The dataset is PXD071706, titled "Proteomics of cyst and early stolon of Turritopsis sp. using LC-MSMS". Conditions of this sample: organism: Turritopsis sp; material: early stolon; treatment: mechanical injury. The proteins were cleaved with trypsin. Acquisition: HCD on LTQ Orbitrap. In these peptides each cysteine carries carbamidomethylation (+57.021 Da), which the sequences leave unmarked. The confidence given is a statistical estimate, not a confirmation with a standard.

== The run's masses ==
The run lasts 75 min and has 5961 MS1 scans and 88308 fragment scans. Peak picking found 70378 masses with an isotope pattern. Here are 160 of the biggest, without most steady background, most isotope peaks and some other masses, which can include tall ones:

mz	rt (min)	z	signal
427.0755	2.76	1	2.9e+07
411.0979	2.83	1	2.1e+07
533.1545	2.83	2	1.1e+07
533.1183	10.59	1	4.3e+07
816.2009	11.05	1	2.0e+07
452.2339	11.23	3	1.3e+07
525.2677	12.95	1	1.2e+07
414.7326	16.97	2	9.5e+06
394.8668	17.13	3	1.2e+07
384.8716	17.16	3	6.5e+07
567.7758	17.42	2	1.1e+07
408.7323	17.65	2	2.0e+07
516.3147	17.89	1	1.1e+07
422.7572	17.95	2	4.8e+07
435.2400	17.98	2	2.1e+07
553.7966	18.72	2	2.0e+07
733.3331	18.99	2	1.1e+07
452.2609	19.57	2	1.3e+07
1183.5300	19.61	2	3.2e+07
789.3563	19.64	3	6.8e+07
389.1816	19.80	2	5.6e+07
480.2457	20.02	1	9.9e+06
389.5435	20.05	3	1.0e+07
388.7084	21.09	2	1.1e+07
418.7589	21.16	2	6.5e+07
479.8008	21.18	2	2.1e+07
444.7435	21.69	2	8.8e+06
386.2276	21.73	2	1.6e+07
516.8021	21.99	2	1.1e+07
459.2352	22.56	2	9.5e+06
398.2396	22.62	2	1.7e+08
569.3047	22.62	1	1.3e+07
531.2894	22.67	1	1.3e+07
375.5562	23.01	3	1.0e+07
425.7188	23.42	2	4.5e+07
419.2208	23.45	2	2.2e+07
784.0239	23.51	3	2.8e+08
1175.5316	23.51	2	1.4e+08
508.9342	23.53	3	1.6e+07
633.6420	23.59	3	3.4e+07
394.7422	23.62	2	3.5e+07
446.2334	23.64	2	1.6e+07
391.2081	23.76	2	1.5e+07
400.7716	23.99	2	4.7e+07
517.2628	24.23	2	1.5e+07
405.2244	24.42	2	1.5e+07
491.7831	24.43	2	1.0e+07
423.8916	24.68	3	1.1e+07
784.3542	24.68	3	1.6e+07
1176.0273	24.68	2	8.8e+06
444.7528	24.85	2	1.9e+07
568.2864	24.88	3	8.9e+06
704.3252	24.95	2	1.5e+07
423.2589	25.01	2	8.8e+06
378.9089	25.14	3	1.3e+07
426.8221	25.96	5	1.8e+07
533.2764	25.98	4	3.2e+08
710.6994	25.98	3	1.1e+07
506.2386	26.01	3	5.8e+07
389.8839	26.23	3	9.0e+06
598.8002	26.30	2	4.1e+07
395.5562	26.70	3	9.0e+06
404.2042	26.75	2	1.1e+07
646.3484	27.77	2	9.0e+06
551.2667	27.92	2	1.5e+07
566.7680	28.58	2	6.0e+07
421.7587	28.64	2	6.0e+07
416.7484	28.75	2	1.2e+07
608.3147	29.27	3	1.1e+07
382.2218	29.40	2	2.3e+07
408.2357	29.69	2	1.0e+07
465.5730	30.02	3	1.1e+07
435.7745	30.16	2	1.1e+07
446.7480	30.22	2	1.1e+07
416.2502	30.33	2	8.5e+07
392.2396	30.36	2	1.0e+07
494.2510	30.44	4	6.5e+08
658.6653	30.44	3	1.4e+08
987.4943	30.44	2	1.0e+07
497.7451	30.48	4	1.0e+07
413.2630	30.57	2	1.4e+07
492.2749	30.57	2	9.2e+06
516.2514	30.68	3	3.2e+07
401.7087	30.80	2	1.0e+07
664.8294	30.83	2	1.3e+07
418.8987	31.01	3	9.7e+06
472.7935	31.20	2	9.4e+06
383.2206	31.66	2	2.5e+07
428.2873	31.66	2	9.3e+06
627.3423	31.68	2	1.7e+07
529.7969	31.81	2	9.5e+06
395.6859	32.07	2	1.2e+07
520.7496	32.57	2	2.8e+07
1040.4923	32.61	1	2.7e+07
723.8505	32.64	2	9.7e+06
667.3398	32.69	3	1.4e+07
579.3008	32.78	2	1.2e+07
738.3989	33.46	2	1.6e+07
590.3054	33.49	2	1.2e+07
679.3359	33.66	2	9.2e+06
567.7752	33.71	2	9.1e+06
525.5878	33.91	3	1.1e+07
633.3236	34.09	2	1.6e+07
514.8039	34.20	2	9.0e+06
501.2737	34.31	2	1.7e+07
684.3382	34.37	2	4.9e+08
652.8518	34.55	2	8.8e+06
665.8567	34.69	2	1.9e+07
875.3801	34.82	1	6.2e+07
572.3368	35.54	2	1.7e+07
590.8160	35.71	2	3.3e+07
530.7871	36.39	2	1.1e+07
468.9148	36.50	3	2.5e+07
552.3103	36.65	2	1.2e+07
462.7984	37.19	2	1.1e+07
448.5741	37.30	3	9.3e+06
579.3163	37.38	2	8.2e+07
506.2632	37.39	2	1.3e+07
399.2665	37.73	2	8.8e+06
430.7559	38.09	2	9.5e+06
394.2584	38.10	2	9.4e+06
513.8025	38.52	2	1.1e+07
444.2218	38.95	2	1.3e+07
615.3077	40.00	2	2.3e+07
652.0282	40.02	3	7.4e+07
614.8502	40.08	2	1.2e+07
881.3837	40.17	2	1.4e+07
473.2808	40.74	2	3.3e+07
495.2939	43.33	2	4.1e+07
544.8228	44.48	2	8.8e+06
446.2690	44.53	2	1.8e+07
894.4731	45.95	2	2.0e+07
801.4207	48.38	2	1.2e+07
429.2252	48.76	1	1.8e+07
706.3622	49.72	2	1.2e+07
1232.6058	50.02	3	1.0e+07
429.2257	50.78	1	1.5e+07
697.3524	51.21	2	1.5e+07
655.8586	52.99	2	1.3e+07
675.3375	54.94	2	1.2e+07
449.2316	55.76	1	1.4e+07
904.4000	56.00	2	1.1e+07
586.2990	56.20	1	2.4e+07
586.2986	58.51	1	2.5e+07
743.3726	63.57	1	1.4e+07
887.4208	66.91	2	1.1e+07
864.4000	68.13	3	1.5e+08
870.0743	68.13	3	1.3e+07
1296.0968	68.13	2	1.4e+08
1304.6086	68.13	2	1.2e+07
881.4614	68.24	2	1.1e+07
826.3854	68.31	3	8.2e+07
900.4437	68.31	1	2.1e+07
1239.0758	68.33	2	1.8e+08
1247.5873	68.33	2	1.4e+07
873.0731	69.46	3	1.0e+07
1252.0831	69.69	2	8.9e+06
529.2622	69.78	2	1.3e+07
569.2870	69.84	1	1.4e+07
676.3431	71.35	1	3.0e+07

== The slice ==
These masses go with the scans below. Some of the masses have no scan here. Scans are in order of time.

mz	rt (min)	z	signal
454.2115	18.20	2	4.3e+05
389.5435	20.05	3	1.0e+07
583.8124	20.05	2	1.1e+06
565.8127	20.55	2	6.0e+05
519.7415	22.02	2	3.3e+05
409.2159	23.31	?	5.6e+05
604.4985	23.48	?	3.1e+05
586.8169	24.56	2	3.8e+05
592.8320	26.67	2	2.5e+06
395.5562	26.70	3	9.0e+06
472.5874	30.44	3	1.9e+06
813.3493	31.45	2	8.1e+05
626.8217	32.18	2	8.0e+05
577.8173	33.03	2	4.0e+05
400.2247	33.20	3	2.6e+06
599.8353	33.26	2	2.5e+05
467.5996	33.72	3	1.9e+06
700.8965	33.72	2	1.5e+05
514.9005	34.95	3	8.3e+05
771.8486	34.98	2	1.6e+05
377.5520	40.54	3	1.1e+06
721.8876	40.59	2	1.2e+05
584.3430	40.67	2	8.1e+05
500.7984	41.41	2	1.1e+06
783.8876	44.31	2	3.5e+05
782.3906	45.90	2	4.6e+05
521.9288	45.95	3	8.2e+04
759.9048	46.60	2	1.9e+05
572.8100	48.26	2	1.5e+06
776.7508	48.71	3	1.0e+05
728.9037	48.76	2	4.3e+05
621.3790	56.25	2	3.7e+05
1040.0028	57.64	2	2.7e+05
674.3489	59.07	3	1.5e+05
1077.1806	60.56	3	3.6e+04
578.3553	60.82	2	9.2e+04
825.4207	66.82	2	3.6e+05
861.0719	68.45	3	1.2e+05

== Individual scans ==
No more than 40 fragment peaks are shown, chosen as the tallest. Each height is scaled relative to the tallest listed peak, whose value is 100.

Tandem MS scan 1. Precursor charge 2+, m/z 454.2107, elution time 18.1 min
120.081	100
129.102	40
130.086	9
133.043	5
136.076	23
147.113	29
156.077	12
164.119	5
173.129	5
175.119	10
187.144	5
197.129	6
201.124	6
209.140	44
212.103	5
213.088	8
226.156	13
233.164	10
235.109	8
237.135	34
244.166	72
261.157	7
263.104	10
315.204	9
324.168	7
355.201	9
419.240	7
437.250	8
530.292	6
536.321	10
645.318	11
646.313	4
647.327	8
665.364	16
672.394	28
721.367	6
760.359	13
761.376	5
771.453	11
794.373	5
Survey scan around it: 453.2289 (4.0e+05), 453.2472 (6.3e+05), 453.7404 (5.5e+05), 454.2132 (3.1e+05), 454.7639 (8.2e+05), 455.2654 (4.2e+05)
Interpretation: FDDTNPAK
Match probability: 85%
Competing matches: FDDTNAPK, 5%
Two adjacent residues could be the other way round.
Assignments (first sequence):
120.081: F immonium
129.102: y1-H2O
130.086: y1-NH3
147.113: y1
201.124: y2-NH3
235.109: a2
263.104: b2
315.204: y3
530.292: y5
645.318: y6
760.359: y7

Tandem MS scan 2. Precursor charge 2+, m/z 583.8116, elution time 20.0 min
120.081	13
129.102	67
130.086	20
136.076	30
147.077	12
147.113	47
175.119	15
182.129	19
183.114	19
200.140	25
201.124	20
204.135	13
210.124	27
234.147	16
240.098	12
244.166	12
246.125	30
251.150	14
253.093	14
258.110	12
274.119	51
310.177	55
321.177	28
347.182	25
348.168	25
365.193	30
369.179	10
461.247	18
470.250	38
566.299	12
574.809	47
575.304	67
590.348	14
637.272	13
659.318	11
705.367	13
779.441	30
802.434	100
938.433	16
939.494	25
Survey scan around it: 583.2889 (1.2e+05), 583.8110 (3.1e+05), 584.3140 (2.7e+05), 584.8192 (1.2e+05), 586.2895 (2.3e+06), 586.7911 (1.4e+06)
Interpretation: QVHPDVGISSK
Match probability: 99%
Assignments:
129.102: y1-H2O
130.086: y1-NH3
147.113: y1
183.114: IS-H2O internal
200.140: a2
201.124: IS internal
210.124: b2-H2O
234.147: y2
321.177: y3
347.182: b3-H2O
348.168: b3-NH3
365.193: b3
369.179: PDVG internal
461.247: y9-H2O^2
470.250: y9^2
574.809: prec-H2O^2
575.304: prec-NH3^2
590.348: y6
659.318: b6-NH3
705.367: y7
802.434: y8
939.494: y9

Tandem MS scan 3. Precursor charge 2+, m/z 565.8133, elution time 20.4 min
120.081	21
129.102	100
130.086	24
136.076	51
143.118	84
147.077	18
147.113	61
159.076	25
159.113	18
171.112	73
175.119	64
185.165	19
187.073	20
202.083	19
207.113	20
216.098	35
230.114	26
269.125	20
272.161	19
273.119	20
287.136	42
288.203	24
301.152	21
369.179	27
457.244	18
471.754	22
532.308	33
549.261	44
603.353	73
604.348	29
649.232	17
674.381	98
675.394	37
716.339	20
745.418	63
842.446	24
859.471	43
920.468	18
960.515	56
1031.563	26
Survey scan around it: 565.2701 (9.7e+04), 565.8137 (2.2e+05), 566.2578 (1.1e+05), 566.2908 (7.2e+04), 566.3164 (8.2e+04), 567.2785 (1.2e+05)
Interpretation: VATNAAASNALK
Match probability: 99%
Assignments:
129.102: y1-H2O
130.086: y1-NH3
143.118: a2
147.113: y1
159.076: AS internal
171.112: b2
202.083: SN internal
216.098: TN internal
230.114: AAS internal
269.125: ATN-H2O internal
272.161: b3
273.119: ASN internal
287.136: ATN internal
301.152: AAAS internal
369.179: b4-NH3
457.244: b5
471.754: y10-H2O^2
532.308: y5
603.353: y6
674.381: y7
745.418: y8
842.446: y9-NH3
859.471: y9
960.515: y10
1031.563: y11

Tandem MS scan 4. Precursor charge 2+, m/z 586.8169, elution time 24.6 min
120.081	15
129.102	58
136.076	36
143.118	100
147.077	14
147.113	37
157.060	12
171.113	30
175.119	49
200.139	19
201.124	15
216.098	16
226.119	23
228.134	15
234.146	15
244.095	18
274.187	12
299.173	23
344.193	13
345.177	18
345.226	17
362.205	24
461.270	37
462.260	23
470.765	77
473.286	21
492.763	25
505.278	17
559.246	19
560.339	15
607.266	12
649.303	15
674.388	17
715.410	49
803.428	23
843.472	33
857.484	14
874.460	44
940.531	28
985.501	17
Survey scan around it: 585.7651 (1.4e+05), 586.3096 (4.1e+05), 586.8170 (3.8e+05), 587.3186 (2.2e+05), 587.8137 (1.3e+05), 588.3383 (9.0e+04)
Interpretation: GIQAENVVQSK
Match probability: 99%
Assignments:
129.102: y1-H2O
143.118: a2
147.113: y1
171.113: b2
200.139: VQ-CO internal
216.098: QS internal
228.134: VQ internal
234.146: y2
244.095: EN internal
299.173: b3
344.193: y3-H2O
345.177: y3-NH3
362.205: y3
461.270: y4
492.763: y9-H2O^2
560.339: y5
674.388: y6
803.428: y7
874.460: y8
985.501: y9-NH3

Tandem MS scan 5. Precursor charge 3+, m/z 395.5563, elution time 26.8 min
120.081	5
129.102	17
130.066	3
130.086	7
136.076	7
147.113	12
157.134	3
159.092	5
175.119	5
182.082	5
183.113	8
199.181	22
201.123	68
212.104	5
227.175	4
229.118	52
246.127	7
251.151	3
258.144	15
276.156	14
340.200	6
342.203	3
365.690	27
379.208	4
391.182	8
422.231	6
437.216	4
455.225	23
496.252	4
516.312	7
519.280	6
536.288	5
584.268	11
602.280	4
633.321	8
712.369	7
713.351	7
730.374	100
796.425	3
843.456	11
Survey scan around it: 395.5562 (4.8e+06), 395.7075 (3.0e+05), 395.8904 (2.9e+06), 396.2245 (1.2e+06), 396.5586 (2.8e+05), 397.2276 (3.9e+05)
Interpretation: IDIIPNKDEK
Match probability: 99%
Assignments:
129.102: y1-H2O
130.066: y2-NH3^2
130.086: y1-NH3
147.113: y1
199.181: II-CO internal
201.123: a2
212.104: PN internal
227.175: II internal
229.118: b2
258.144: y2-H2O
276.156: y2
340.200: PNK internal
342.203: b3
365.690: y6^2
391.182: y3
422.231: y7^2
455.225: PNKD internal
519.280: y4
536.288: y9^2
584.268: PNKDE internal
633.321: y5
712.369: y6-H2O
713.351: y6-NH3
730.374: y6
843.456: y7

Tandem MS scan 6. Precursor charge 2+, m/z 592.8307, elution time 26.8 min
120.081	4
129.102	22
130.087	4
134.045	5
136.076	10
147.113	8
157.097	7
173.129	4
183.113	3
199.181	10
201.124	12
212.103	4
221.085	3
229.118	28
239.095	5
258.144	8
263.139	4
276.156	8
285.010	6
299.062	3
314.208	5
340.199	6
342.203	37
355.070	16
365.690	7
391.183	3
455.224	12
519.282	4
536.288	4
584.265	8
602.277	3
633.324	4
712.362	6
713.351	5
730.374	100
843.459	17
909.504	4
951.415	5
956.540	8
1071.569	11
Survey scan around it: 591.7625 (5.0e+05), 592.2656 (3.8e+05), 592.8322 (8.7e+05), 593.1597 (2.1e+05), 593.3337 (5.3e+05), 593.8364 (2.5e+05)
Same neutral mass as scan 5, in a different charge state and at about the same time. The peaks in common include scan 5's y2, y3, y4, y5, y6, y6^2, y7 and y9^2.
Interpretation: IDIIPNKDEK
Match probability: 99%
Assignments:
129.102: y1-H2O
130.087: y1-NH3
147.113: y1
201.124: a2
212.103: PN internal
229.118: b2
258.144: y2-H2O
276.156: y2
314.208: a3
340.199: PNK internal
342.203: b3
365.690: y6^2
391.183: y3
455.224: PNKD internal
519.282: y4
536.288: y9^2
584.265: PNKDE internal
633.324: y5
712.362: y6-H2O
713.351: y6-NH3
730.374: y6
843.459: y7
909.504: b8
956.540: y8
1071.569: y9

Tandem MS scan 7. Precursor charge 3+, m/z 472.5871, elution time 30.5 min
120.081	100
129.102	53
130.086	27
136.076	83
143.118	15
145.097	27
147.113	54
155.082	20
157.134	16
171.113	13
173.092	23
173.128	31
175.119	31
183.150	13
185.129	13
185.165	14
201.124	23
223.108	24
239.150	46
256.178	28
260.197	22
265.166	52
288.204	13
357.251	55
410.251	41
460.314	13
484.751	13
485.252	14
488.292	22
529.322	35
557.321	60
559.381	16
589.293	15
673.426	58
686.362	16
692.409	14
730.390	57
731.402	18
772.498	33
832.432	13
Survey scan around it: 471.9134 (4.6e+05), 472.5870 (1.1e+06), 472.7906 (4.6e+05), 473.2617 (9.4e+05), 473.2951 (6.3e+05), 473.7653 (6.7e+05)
Interpretation: VRPGFEGGQMPLK
Match probability: 99%
Assignments:
120.081: b2-NH3^2
129.102: y1-H2O
130.086: y1-NH3
147.113: y1
155.082: PG internal
239.150: b2-NH3
256.178: b2
260.197: y2
357.251: y3
410.251: b4
488.292: y4
529.322: a5
557.321: b5
686.362: b6
730.390: y7

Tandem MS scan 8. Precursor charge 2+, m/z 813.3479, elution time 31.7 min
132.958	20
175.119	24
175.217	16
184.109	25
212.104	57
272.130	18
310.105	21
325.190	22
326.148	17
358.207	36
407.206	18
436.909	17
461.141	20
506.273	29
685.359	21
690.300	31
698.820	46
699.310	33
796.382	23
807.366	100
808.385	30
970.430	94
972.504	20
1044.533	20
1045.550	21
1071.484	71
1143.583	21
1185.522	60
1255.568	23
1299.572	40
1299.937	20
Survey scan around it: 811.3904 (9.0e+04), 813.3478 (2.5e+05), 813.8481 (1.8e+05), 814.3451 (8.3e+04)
Interpretation: DNPNNTYGEDVTMR
Match probability: 99%
Assignments:
175.119: y1
184.109: NP-CO internal
212.104: NP internal
310.105: b3-NH3
326.148: NPN internal
407.206: y3
506.273: y4
690.300: y12-NH3^2
698.820: y12^2
807.366: y7
970.430: y8
1071.484: y9
1185.522: y10
1299.572: y11

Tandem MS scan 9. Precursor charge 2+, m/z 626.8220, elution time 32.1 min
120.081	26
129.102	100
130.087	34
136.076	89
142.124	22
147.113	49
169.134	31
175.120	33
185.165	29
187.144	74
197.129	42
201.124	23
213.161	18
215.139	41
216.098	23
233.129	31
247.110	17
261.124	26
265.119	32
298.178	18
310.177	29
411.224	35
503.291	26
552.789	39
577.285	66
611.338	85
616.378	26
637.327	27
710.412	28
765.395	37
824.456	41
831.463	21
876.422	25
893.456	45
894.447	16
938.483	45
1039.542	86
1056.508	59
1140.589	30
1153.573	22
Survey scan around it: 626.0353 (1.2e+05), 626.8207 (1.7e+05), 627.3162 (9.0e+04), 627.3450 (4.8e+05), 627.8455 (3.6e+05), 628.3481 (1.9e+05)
Interpretation: VPYQQSEVFR
Match probability: 99%
Assignments:
120.081: F immonium
136.076: Y immonium
169.134: a2
175.120: y1
197.129: b2
577.285: y9^2
637.327: y5
765.395: y6
876.422: y7-NH3
893.456: y7
1056.508: y8
1153.573: y9

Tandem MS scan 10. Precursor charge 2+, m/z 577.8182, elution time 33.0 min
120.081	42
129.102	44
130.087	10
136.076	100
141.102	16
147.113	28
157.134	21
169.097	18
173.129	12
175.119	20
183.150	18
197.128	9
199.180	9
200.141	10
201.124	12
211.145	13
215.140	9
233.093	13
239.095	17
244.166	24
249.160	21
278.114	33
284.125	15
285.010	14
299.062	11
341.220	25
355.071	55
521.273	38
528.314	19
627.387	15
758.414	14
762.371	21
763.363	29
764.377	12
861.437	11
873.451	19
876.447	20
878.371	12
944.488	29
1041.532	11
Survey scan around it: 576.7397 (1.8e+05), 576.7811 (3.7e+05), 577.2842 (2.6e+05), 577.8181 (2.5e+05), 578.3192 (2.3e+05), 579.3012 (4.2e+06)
Interpretation: LPADMVVANPK
Match probability: 99%
Assignments:
129.102: y1-H2O
130.087: y1-NH3
147.113: y1
183.150: a2
211.145: b2
244.166: y2
284.125: PAD internal
521.273: y10^2
528.314: y5
627.387: y6
873.451: y8
944.488: y9
1041.532: y10

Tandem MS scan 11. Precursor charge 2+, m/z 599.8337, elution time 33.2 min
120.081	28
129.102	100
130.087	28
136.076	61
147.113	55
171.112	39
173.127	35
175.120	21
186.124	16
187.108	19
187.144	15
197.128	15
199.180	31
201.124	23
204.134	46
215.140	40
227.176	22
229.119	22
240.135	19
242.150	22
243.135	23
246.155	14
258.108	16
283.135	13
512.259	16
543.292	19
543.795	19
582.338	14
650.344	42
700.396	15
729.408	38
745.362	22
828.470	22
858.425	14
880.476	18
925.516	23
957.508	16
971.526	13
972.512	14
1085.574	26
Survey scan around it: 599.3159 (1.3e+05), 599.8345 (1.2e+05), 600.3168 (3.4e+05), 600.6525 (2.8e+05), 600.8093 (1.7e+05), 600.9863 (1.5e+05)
Interpretation: IGAEVFHNLAK
Match probability: 99%
Assignments:
120.081: F immonium
129.102: y1-H2O
130.087: y1-NH3
147.113: y1
171.112: b2
201.124: y2-NH3
242.150: b3
258.108: GAE internal
512.259: FHNL internal
543.292: y10^2
543.795: y10^2+i
582.338: y5
729.408: y6
828.470: y7
957.508: y8
1085.574: y10

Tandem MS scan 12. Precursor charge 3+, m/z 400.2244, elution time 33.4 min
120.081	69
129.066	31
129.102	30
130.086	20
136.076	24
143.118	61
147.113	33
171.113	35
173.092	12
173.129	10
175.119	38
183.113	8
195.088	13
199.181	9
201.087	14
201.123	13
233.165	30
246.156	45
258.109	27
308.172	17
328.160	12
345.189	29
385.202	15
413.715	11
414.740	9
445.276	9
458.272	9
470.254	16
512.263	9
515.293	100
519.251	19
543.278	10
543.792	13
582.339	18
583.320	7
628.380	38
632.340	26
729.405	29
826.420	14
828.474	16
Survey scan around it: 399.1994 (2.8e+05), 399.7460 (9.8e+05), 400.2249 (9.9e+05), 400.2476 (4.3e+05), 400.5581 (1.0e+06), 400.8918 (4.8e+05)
Same neutral mass as scan 11, at another charge and at about the same time. Shared peaks include scan 11's b2, y1, y5, y6 and y7.
Interpretation: IGAEVFHNLAK
Match probability: 99%
Assignments:
120.081: F immonium
129.102: y1-H2O
130.086: y1-NH3
143.118: a2
147.113: y1
171.113: b2
201.123: y2-NH3
258.109: GAE internal
414.740: y7^2
445.276: y4
512.263: FHNL internal
582.339: y5
729.405: y6
828.474: y7

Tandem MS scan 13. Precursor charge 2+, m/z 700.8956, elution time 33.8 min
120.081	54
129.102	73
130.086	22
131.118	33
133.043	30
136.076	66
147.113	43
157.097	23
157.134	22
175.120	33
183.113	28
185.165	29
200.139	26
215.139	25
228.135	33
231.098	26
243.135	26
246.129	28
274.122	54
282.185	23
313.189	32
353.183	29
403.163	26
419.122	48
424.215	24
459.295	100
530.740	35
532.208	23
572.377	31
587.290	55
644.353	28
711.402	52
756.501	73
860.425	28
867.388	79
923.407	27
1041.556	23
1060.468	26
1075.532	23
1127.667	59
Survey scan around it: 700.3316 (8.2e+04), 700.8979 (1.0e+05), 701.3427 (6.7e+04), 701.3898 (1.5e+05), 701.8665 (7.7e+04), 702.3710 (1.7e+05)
Interpretation: ICEEIAIIPSKK
Match probability: 99%
Assignments:
129.102: y1-H2O
130.086: y1-NH3
133.043: C(cam) immonium
147.113: y1
246.129: a2
274.122: b2
313.189: PSK internal
403.163: b3
419.122: CEE internal
459.295: y4
532.208: b4
572.377: y5
644.353: y11^2
756.501: y7
1127.667: y10

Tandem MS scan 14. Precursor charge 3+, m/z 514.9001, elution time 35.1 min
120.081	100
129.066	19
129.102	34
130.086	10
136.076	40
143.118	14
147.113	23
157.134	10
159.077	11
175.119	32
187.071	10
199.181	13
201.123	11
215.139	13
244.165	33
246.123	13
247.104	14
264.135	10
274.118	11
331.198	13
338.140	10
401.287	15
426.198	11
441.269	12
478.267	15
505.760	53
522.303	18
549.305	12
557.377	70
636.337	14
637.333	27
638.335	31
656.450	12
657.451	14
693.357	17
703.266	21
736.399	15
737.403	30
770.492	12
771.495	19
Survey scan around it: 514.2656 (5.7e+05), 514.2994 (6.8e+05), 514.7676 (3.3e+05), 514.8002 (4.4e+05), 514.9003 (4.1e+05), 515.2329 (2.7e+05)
Interpretation: AEHYSDFGSAFSPK
Match probability: 99%
Assignments:
120.081: F immonium
129.102: y1-H2O
130.086: y1-NH3
136.076: Y immonium
147.113: y1
244.165: y2
331.198: y3
478.267: y4
549.305: y5
636.337: y6
693.357: y7
703.266: b6

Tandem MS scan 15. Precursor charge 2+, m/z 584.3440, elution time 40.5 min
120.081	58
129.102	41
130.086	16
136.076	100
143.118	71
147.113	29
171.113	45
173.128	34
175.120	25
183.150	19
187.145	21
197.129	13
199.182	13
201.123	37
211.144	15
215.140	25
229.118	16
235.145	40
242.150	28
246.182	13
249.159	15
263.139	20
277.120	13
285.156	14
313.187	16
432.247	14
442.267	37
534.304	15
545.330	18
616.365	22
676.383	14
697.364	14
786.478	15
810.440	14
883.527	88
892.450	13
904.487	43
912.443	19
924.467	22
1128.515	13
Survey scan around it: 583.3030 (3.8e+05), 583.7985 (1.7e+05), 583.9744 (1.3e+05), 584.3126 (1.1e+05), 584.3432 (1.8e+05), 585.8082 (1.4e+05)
Interpretation: GLNPGLAIGEVK
Match probability: 99%
Assignments:
129.102: y1-H2O
130.086: y1-NH3
143.118: a2
147.113: y1
171.113: b2
242.150: GLA internal
246.182: y2
285.156: b3
432.247: y4
442.267: y9^2
534.304: b6-H2O
545.330: y5
616.365: y6
786.478: y8
883.527: y9
904.487: b10-H2O

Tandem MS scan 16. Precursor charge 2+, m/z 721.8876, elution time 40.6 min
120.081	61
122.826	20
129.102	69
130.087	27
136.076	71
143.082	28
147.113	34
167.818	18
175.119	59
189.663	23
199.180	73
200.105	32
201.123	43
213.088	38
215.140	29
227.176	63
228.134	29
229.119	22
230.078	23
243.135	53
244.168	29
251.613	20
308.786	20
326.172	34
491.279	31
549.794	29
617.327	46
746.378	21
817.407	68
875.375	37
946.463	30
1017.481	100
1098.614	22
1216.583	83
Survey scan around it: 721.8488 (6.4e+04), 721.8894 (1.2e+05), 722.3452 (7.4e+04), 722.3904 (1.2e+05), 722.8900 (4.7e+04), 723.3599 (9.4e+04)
Interpretation: ILAQAEAELEAER
Match probability: 90%
Assignments:
175.119: y1
199.180: a2
227.176: b2
617.327: y5
746.378: y6
817.407: y7
946.463: y8
1017.481: y9
1216.583: y11

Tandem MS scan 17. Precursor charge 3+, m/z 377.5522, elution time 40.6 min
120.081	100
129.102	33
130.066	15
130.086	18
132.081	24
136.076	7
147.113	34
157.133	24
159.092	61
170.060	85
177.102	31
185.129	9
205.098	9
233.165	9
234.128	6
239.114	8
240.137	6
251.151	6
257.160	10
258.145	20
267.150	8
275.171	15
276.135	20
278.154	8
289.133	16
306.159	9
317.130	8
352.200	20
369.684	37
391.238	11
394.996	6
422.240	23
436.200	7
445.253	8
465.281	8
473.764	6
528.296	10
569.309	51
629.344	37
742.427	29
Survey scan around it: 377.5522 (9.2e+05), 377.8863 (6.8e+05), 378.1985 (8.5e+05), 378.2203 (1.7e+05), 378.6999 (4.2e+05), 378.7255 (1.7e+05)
Interpretation: IAGFITHLMK
Match probability: 99%
Assignments:
120.081: F immonium
129.102: y1-H2O
130.086: y1-NH3
147.113: y1
157.133: a2
185.129: b2
276.135: AGF internal
278.154: y2
352.200: ITH internal
391.238: y3
445.253: y7^2
465.281: ITHL internal
473.764: y8^2
528.296: y4
629.344: y5
742.427: y6

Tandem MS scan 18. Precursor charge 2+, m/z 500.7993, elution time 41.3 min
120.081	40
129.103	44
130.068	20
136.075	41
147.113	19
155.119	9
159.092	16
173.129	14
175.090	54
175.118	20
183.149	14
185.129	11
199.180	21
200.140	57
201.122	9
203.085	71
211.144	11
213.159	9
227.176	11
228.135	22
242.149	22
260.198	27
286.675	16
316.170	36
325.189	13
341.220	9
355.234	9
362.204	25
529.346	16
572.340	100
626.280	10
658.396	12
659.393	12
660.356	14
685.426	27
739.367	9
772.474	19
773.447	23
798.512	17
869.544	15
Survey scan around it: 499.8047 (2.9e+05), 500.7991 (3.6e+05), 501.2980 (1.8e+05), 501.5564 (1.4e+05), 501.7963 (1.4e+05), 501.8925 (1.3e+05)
Interpretation: MALLPLNTK
Match probability: 50%
Competing matches: MAILPLNTK, 50%
The I/L forms fit the peaks equally well.
Assignments (first sequence):
129.103: y1-H2O
147.113: y1
175.090: a2
183.149: LP-CO internal
185.129: AL internal
199.180: LL-CO internal
200.140: LN-CO internal
203.085: b2
211.144: LP internal
227.176: LL internal
228.135: LN internal
286.675: y5^2
316.170: b3
325.189: PLN internal
362.204: y3
572.340: y5
685.426: y6
798.512: y7
869.544: y8

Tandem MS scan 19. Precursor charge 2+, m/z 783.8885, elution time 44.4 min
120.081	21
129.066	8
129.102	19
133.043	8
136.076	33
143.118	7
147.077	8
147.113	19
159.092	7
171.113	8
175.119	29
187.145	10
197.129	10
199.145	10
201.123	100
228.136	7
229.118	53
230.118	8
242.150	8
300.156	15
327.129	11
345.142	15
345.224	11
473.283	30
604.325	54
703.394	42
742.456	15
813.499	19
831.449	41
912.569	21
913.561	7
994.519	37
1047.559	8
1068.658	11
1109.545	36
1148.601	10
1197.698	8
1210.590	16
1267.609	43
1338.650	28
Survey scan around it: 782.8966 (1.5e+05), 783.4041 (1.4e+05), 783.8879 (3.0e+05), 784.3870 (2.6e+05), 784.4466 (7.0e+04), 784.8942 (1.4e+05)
Interpretation: no peptide assigned

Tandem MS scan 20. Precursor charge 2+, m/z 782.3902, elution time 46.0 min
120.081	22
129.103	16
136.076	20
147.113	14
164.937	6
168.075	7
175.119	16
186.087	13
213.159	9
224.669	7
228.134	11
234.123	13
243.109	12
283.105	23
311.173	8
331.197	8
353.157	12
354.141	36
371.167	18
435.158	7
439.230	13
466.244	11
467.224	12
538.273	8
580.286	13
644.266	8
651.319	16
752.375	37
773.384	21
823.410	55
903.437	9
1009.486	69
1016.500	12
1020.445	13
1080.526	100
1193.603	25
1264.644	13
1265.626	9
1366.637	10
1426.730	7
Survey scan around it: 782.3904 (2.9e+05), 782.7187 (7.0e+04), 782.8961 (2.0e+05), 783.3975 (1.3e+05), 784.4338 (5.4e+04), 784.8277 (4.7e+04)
Interpretation: QGNALAWATAGGSGFR
Match probability: 99%
Assignments:
120.081: F immonium
168.075: b2-H2O
175.119: y1
186.087: b2
243.109: GNA internal
283.105: b3-NH3
353.157: b4-H2O
354.141: b4-NH3
371.167: b4
466.244: y4
467.224: b5-NH3
580.286: y6
651.319: y7
752.375: y8
773.384: prec-H2O^2
823.410: y9
1009.486: y10
1080.526: y11
1193.603: y12
1264.644: y13

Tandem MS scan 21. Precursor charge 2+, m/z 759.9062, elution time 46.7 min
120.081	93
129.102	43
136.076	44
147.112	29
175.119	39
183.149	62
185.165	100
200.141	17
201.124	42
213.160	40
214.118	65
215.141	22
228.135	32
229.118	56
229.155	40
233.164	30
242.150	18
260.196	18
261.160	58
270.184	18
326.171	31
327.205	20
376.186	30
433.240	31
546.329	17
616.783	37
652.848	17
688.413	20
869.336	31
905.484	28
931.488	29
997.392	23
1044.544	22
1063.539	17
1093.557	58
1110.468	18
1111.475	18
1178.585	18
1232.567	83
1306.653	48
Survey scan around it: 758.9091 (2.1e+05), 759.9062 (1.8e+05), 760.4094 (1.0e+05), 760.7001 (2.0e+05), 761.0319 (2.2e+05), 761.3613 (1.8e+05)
Interpretation: VIGADSAMEVITQGK
Match probability: 90%
Assignments:
129.102: y1-H2O
147.112: y1
185.165: a2
213.160: b2
242.150: IGA internal
270.184: b3
433.240: y4
546.329: y5
616.783: y12-NH3^2
905.484: y8
1063.539: y10
1178.585: y11
1232.567: y12-NH3
1306.653: y13

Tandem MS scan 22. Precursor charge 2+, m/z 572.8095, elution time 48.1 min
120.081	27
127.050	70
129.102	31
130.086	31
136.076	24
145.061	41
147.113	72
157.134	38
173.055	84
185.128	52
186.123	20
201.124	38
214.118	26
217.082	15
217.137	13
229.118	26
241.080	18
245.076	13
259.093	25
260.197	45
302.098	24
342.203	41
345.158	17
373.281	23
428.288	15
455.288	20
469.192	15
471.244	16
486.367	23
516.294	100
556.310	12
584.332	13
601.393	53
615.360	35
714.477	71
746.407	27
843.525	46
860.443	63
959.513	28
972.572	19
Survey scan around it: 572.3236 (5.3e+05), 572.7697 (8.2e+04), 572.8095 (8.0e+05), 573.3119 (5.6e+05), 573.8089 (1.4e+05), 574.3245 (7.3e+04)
Interpretation: GDEELDLLIK
Match probability: 99%
Assignments:
129.102: y1-H2O
130.086: y1-NH3
145.061: a2
147.113: y1
173.055: b2
260.197: y2
302.098: b3
342.203: LDL internal
373.281: y3
455.288: LDLL internal
471.244: ELDL internal
486.367: y4
601.393: y5
714.477: y6
843.525: y7
972.572: y8

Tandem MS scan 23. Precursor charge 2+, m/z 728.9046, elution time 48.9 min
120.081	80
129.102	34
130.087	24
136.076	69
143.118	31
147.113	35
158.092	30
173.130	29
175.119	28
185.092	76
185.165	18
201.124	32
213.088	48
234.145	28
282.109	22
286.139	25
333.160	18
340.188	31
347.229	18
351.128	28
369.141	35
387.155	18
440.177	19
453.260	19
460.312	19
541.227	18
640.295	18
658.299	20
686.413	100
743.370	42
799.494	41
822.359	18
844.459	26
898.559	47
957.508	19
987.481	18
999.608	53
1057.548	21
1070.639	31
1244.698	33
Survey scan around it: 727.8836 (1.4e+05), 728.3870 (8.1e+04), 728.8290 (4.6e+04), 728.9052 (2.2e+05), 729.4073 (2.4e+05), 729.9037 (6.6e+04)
Interpretation: DPSSATVLPEIISK
Match probability: 99%
Assignments:
129.102: y1-H2O
130.087: y1-NH3
147.113: y1
173.130: TV-CO internal
185.092: a2
201.124: TV internal
213.088: b2
234.145: y2
282.109: b3-H2O
340.188: LPE internal
347.229: y3
369.141: b4-H2O
387.155: b4
440.177: b5-H2O
460.312: y4
541.227: b6-H2O
640.295: b7-H2O
658.299: b7
686.413: y6
799.494: y7
898.559: y8
999.608: y9
1070.639: y10
1244.698: y12

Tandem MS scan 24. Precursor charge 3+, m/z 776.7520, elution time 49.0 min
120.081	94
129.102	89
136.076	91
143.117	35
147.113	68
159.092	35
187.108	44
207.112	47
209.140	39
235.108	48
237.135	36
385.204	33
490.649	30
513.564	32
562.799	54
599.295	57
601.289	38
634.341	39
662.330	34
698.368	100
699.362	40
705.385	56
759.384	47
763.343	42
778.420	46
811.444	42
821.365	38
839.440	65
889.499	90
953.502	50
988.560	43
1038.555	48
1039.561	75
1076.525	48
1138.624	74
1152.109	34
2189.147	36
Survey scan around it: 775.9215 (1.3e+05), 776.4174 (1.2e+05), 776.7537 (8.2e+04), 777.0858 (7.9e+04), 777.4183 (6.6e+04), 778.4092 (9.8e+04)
Interpretation: HVYAQVIAANGSEVIAAASTVEK
Match probability: 99%
Assignments:
129.102: y1-H2O
136.076: Y immonium
147.113: y1
207.112: YA-CO internal
209.140: a2
235.108: YA internal
237.135: b2
562.799: b11^2
599.295: b5
634.341: y6
662.330: b13-NH3^2
698.368: b6
705.385: y7
759.384: y16^2
811.444: b7
839.440: b17-NH3^2
889.499: y9
953.502: b9
988.560: y10

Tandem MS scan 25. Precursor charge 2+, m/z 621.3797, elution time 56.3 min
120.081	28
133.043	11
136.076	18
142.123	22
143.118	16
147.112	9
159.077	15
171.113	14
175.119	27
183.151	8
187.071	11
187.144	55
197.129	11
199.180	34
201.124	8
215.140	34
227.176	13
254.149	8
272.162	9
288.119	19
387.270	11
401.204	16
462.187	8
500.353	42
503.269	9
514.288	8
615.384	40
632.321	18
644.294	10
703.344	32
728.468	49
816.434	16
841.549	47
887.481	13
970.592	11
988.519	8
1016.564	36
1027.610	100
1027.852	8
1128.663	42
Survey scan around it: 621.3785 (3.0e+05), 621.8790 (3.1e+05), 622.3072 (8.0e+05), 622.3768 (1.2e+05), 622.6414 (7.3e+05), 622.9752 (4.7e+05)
Interpretation: ITGELLDIVIR
Match probability: 99%
Assignments:
159.077: TG internal
175.119: y1
187.071: GE internal
187.144: a2
197.129: b2-H2O
199.180: LL-CO internal
215.140: b2
227.176: LL internal
254.149: b3-H2O
272.162: b3
288.119: TGE internal
387.270: y3
401.204: b4
500.353: y4
514.288: b5
615.384: y5
728.468: y6
841.549: y7
970.592: y8
1027.610: y9
1128.663: y10
Further peaks fit a co-eluting peptide: AVCMLSNTTAIAEAWAR, charge 3, m/z 622.31; its peaks: b2 171.113, b4 462.187, y4 503.269, y7 816.434, y9 988.519

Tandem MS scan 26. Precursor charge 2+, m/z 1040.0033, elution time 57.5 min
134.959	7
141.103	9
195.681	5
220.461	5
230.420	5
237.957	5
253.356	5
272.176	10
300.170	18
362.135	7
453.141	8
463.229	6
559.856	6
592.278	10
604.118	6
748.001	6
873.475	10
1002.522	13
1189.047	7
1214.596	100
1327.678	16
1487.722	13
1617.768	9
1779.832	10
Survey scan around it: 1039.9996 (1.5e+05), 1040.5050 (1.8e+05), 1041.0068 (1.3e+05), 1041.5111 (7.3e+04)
Interpretation: IWYECIPDESNAVDVLR
Match probability: 90%
Assignments:
272.176: a2
300.170: b2
453.141: YEC internal
463.229: b3
592.278: b4
873.475: y8
1002.522: y9
1214.596: y11
1327.678: y12
1487.722: y13
1779.832: y15

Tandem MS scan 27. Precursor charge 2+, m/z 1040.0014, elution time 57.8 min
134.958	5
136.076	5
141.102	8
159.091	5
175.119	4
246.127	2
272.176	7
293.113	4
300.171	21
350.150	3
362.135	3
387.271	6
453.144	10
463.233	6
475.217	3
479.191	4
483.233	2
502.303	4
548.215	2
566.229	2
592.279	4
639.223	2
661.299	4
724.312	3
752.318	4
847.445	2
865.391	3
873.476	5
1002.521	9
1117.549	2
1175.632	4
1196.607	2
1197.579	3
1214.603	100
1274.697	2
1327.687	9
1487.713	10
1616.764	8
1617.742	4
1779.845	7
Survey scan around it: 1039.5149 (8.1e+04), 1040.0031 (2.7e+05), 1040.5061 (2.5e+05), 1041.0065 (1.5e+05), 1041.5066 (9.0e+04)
The same precursor as scan 26 and at about the same time. Shared peaks include scan 26's b3, b4, y8, y9, y11, y12, y13 and y15.
Interpretation: IWYECIPDESNAVDVLR
Match probability: 99%
Assignments:
136.076: Y immonium
159.091: W immonium
175.119: y1
272.176: a2
293.113: YE internal
300.171: b2
350.150: WY internal
387.271: y3
453.144: YEC internal
463.233: b3
479.191: WYE internal
502.303: y4
566.229: YECI internal
592.279: b4
639.223: WYEC internal
724.312: a5
752.318: b5
865.391: b6
873.476: y8
1002.521: y9
1117.549: y10
1196.607: y11-H2O
1197.579: y11-NH3
1214.603: y11
1327.687: y12
1487.713: y13
1616.764: y14
1779.845: y15

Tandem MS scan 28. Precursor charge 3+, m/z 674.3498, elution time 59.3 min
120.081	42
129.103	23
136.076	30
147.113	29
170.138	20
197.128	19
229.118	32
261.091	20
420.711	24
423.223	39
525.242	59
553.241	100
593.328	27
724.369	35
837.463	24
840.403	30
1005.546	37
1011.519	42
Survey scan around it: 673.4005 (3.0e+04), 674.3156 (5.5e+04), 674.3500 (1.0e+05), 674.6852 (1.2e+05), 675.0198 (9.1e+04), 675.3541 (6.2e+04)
Interpretation: VPAN[Deamidated]DKEALASSLMGIFEK
Match probability: 60%
Competing matches: VPANDKEALASSLMGIFEK selected as M+1, 30%
Either deamidation, or the instrument picked a heavier isotope.
Assignments (first sequence):
120.081: F immonium
129.103: y1-H2O
147.113: y1
197.128: b2
423.223: y3
593.328: y5
724.369: y6
837.463: y7
1011.519: y9

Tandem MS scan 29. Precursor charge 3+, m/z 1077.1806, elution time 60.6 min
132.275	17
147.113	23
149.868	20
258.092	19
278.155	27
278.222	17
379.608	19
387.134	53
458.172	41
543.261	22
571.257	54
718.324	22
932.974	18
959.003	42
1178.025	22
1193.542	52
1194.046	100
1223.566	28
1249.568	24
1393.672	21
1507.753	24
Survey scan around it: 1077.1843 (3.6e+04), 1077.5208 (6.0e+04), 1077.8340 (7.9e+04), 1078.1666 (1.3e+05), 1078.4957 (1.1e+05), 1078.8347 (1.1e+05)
Interpretation: CPEALFQPNFLGMETVGIHETTYNSIMK selected as M+2
Match probability: 60%
Competing matches: CPEALFQPN[Deamidated]FLGMETVGIHETTYNSIMK selected as M+1, 25%; CPEALFQ[Deamidated]PNFLGMETVGIHETTYNSIMK selected as M+1, 5%
Either deamidation, or the instrument picked a heavier isotope.
Assignments (first sequence):
147.113: y1
258.092: b2
278.155: y2
387.134: b3
458.172: b4
543.261: a5
571.257: b5
718.324: b6
1178.025: b21-NH3^2
1223.566: y10
1393.672: y12

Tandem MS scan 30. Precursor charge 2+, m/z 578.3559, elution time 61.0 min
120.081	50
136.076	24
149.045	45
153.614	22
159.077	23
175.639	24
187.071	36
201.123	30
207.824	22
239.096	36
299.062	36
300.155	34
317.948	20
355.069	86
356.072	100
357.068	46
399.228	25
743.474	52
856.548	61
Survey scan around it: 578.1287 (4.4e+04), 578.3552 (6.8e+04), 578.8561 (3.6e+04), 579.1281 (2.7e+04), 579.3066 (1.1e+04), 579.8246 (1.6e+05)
Interpretation: DALIDIVGIVK
Match probability: 75%
Competing matches: anything else, 25%
Assignments:
159.077: a2
187.071: b2
300.155: b3
743.474: y7
856.548: y8

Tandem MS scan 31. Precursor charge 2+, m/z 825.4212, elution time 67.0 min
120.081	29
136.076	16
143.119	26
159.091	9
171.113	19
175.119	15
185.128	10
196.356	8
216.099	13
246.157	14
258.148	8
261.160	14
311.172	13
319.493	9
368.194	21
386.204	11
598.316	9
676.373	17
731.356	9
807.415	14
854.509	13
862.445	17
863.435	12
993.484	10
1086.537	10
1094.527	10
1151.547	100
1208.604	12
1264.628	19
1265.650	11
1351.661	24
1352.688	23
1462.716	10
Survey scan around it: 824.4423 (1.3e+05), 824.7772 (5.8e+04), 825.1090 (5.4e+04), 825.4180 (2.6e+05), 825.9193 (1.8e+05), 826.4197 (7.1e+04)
Interpretation: GIQSIGTMWWMLAR
Match probability: 99%
Assignments:
143.119: a2
159.091: W immonium
171.113: b2
175.119: y1
185.128: LA internal
216.099: QS internal
246.157: y2
368.194: b4-H2O
386.204: b4
676.373: y5
731.356: y12-H2O^2
862.445: y6
993.484: y7
1094.527: y8
1151.547: y9
1264.628: y10
1351.661: y11
1462.716: y12-NH3

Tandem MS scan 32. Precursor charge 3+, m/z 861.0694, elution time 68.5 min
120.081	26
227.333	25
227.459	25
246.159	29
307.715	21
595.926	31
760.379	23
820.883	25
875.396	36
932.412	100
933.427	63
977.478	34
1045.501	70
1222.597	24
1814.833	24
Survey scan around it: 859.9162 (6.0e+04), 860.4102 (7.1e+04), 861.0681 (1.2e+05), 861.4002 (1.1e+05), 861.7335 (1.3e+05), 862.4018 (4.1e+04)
Interpretation: TAEDAAAYLAMADEILGDNWVDAR
Match probability: 60%
Competing matches: anything else, 40%
Assignments:
246.159: y2
760.379: y6
875.396: y7
932.412: y8
1045.501: y9

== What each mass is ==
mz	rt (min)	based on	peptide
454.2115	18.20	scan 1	FDDTNPAK
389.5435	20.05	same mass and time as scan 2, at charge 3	QVHPDVGISSK
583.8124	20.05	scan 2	QVHPDVGISSK
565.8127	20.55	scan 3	VATNAAASNALK
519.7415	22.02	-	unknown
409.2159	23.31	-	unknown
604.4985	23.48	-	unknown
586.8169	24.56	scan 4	GIQAENVVQSK
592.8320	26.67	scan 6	IDIIPNKDEK
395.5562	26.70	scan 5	IDIIPNKDEK
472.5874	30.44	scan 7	VRPGFEGGQMPLK
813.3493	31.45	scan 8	DNPNNTYGEDVTMR
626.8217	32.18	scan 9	VPYQQSEVFR
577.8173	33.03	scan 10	LPADMVVANPK
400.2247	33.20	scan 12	IGAEVFHNLAK
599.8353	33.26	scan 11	IGAEVFHNLAK
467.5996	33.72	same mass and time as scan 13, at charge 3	ICEEIAIIPSKK
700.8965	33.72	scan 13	ICEEIAIIPSKK
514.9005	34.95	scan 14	AEHYSDFGSAFSPK
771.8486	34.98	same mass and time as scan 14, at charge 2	AEHYSDFGSAFSPK
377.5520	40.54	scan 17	IAGFITHLMK
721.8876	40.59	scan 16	ILAQAEAELEAER
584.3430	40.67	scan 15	GLNPGLAIGEVK
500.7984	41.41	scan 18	MALLPLNTK (I or L uncertain)
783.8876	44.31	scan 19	unknown
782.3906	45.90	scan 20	QGNALAWATAGGSGFR
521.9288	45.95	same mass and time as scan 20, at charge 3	QGNALAWATAGGSGFR
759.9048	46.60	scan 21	VIGADSAMEVITQGK
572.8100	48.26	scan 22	GDEELDLLIK
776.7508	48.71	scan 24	HVYAQVIAANGSEVIAAASTVEK
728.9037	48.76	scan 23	DPSSATVLPEIISK
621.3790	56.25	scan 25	ITGELLDIVIR
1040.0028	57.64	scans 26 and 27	IWYECIPDESNAVDVLR
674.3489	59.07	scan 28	VPAN[Deamidated]DKEALASSLMGIFEK (uncertain)
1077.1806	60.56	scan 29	CPEALFQPNFLGMETVGIHETTYNSIMK selected as M+2 (uncertain)
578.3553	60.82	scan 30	DALIDIVGIVK (uncertain)
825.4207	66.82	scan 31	GIQSIGTMWWMLAR
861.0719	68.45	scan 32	TAEDAAAYLAMADEILGDNWVDAR (uncertain)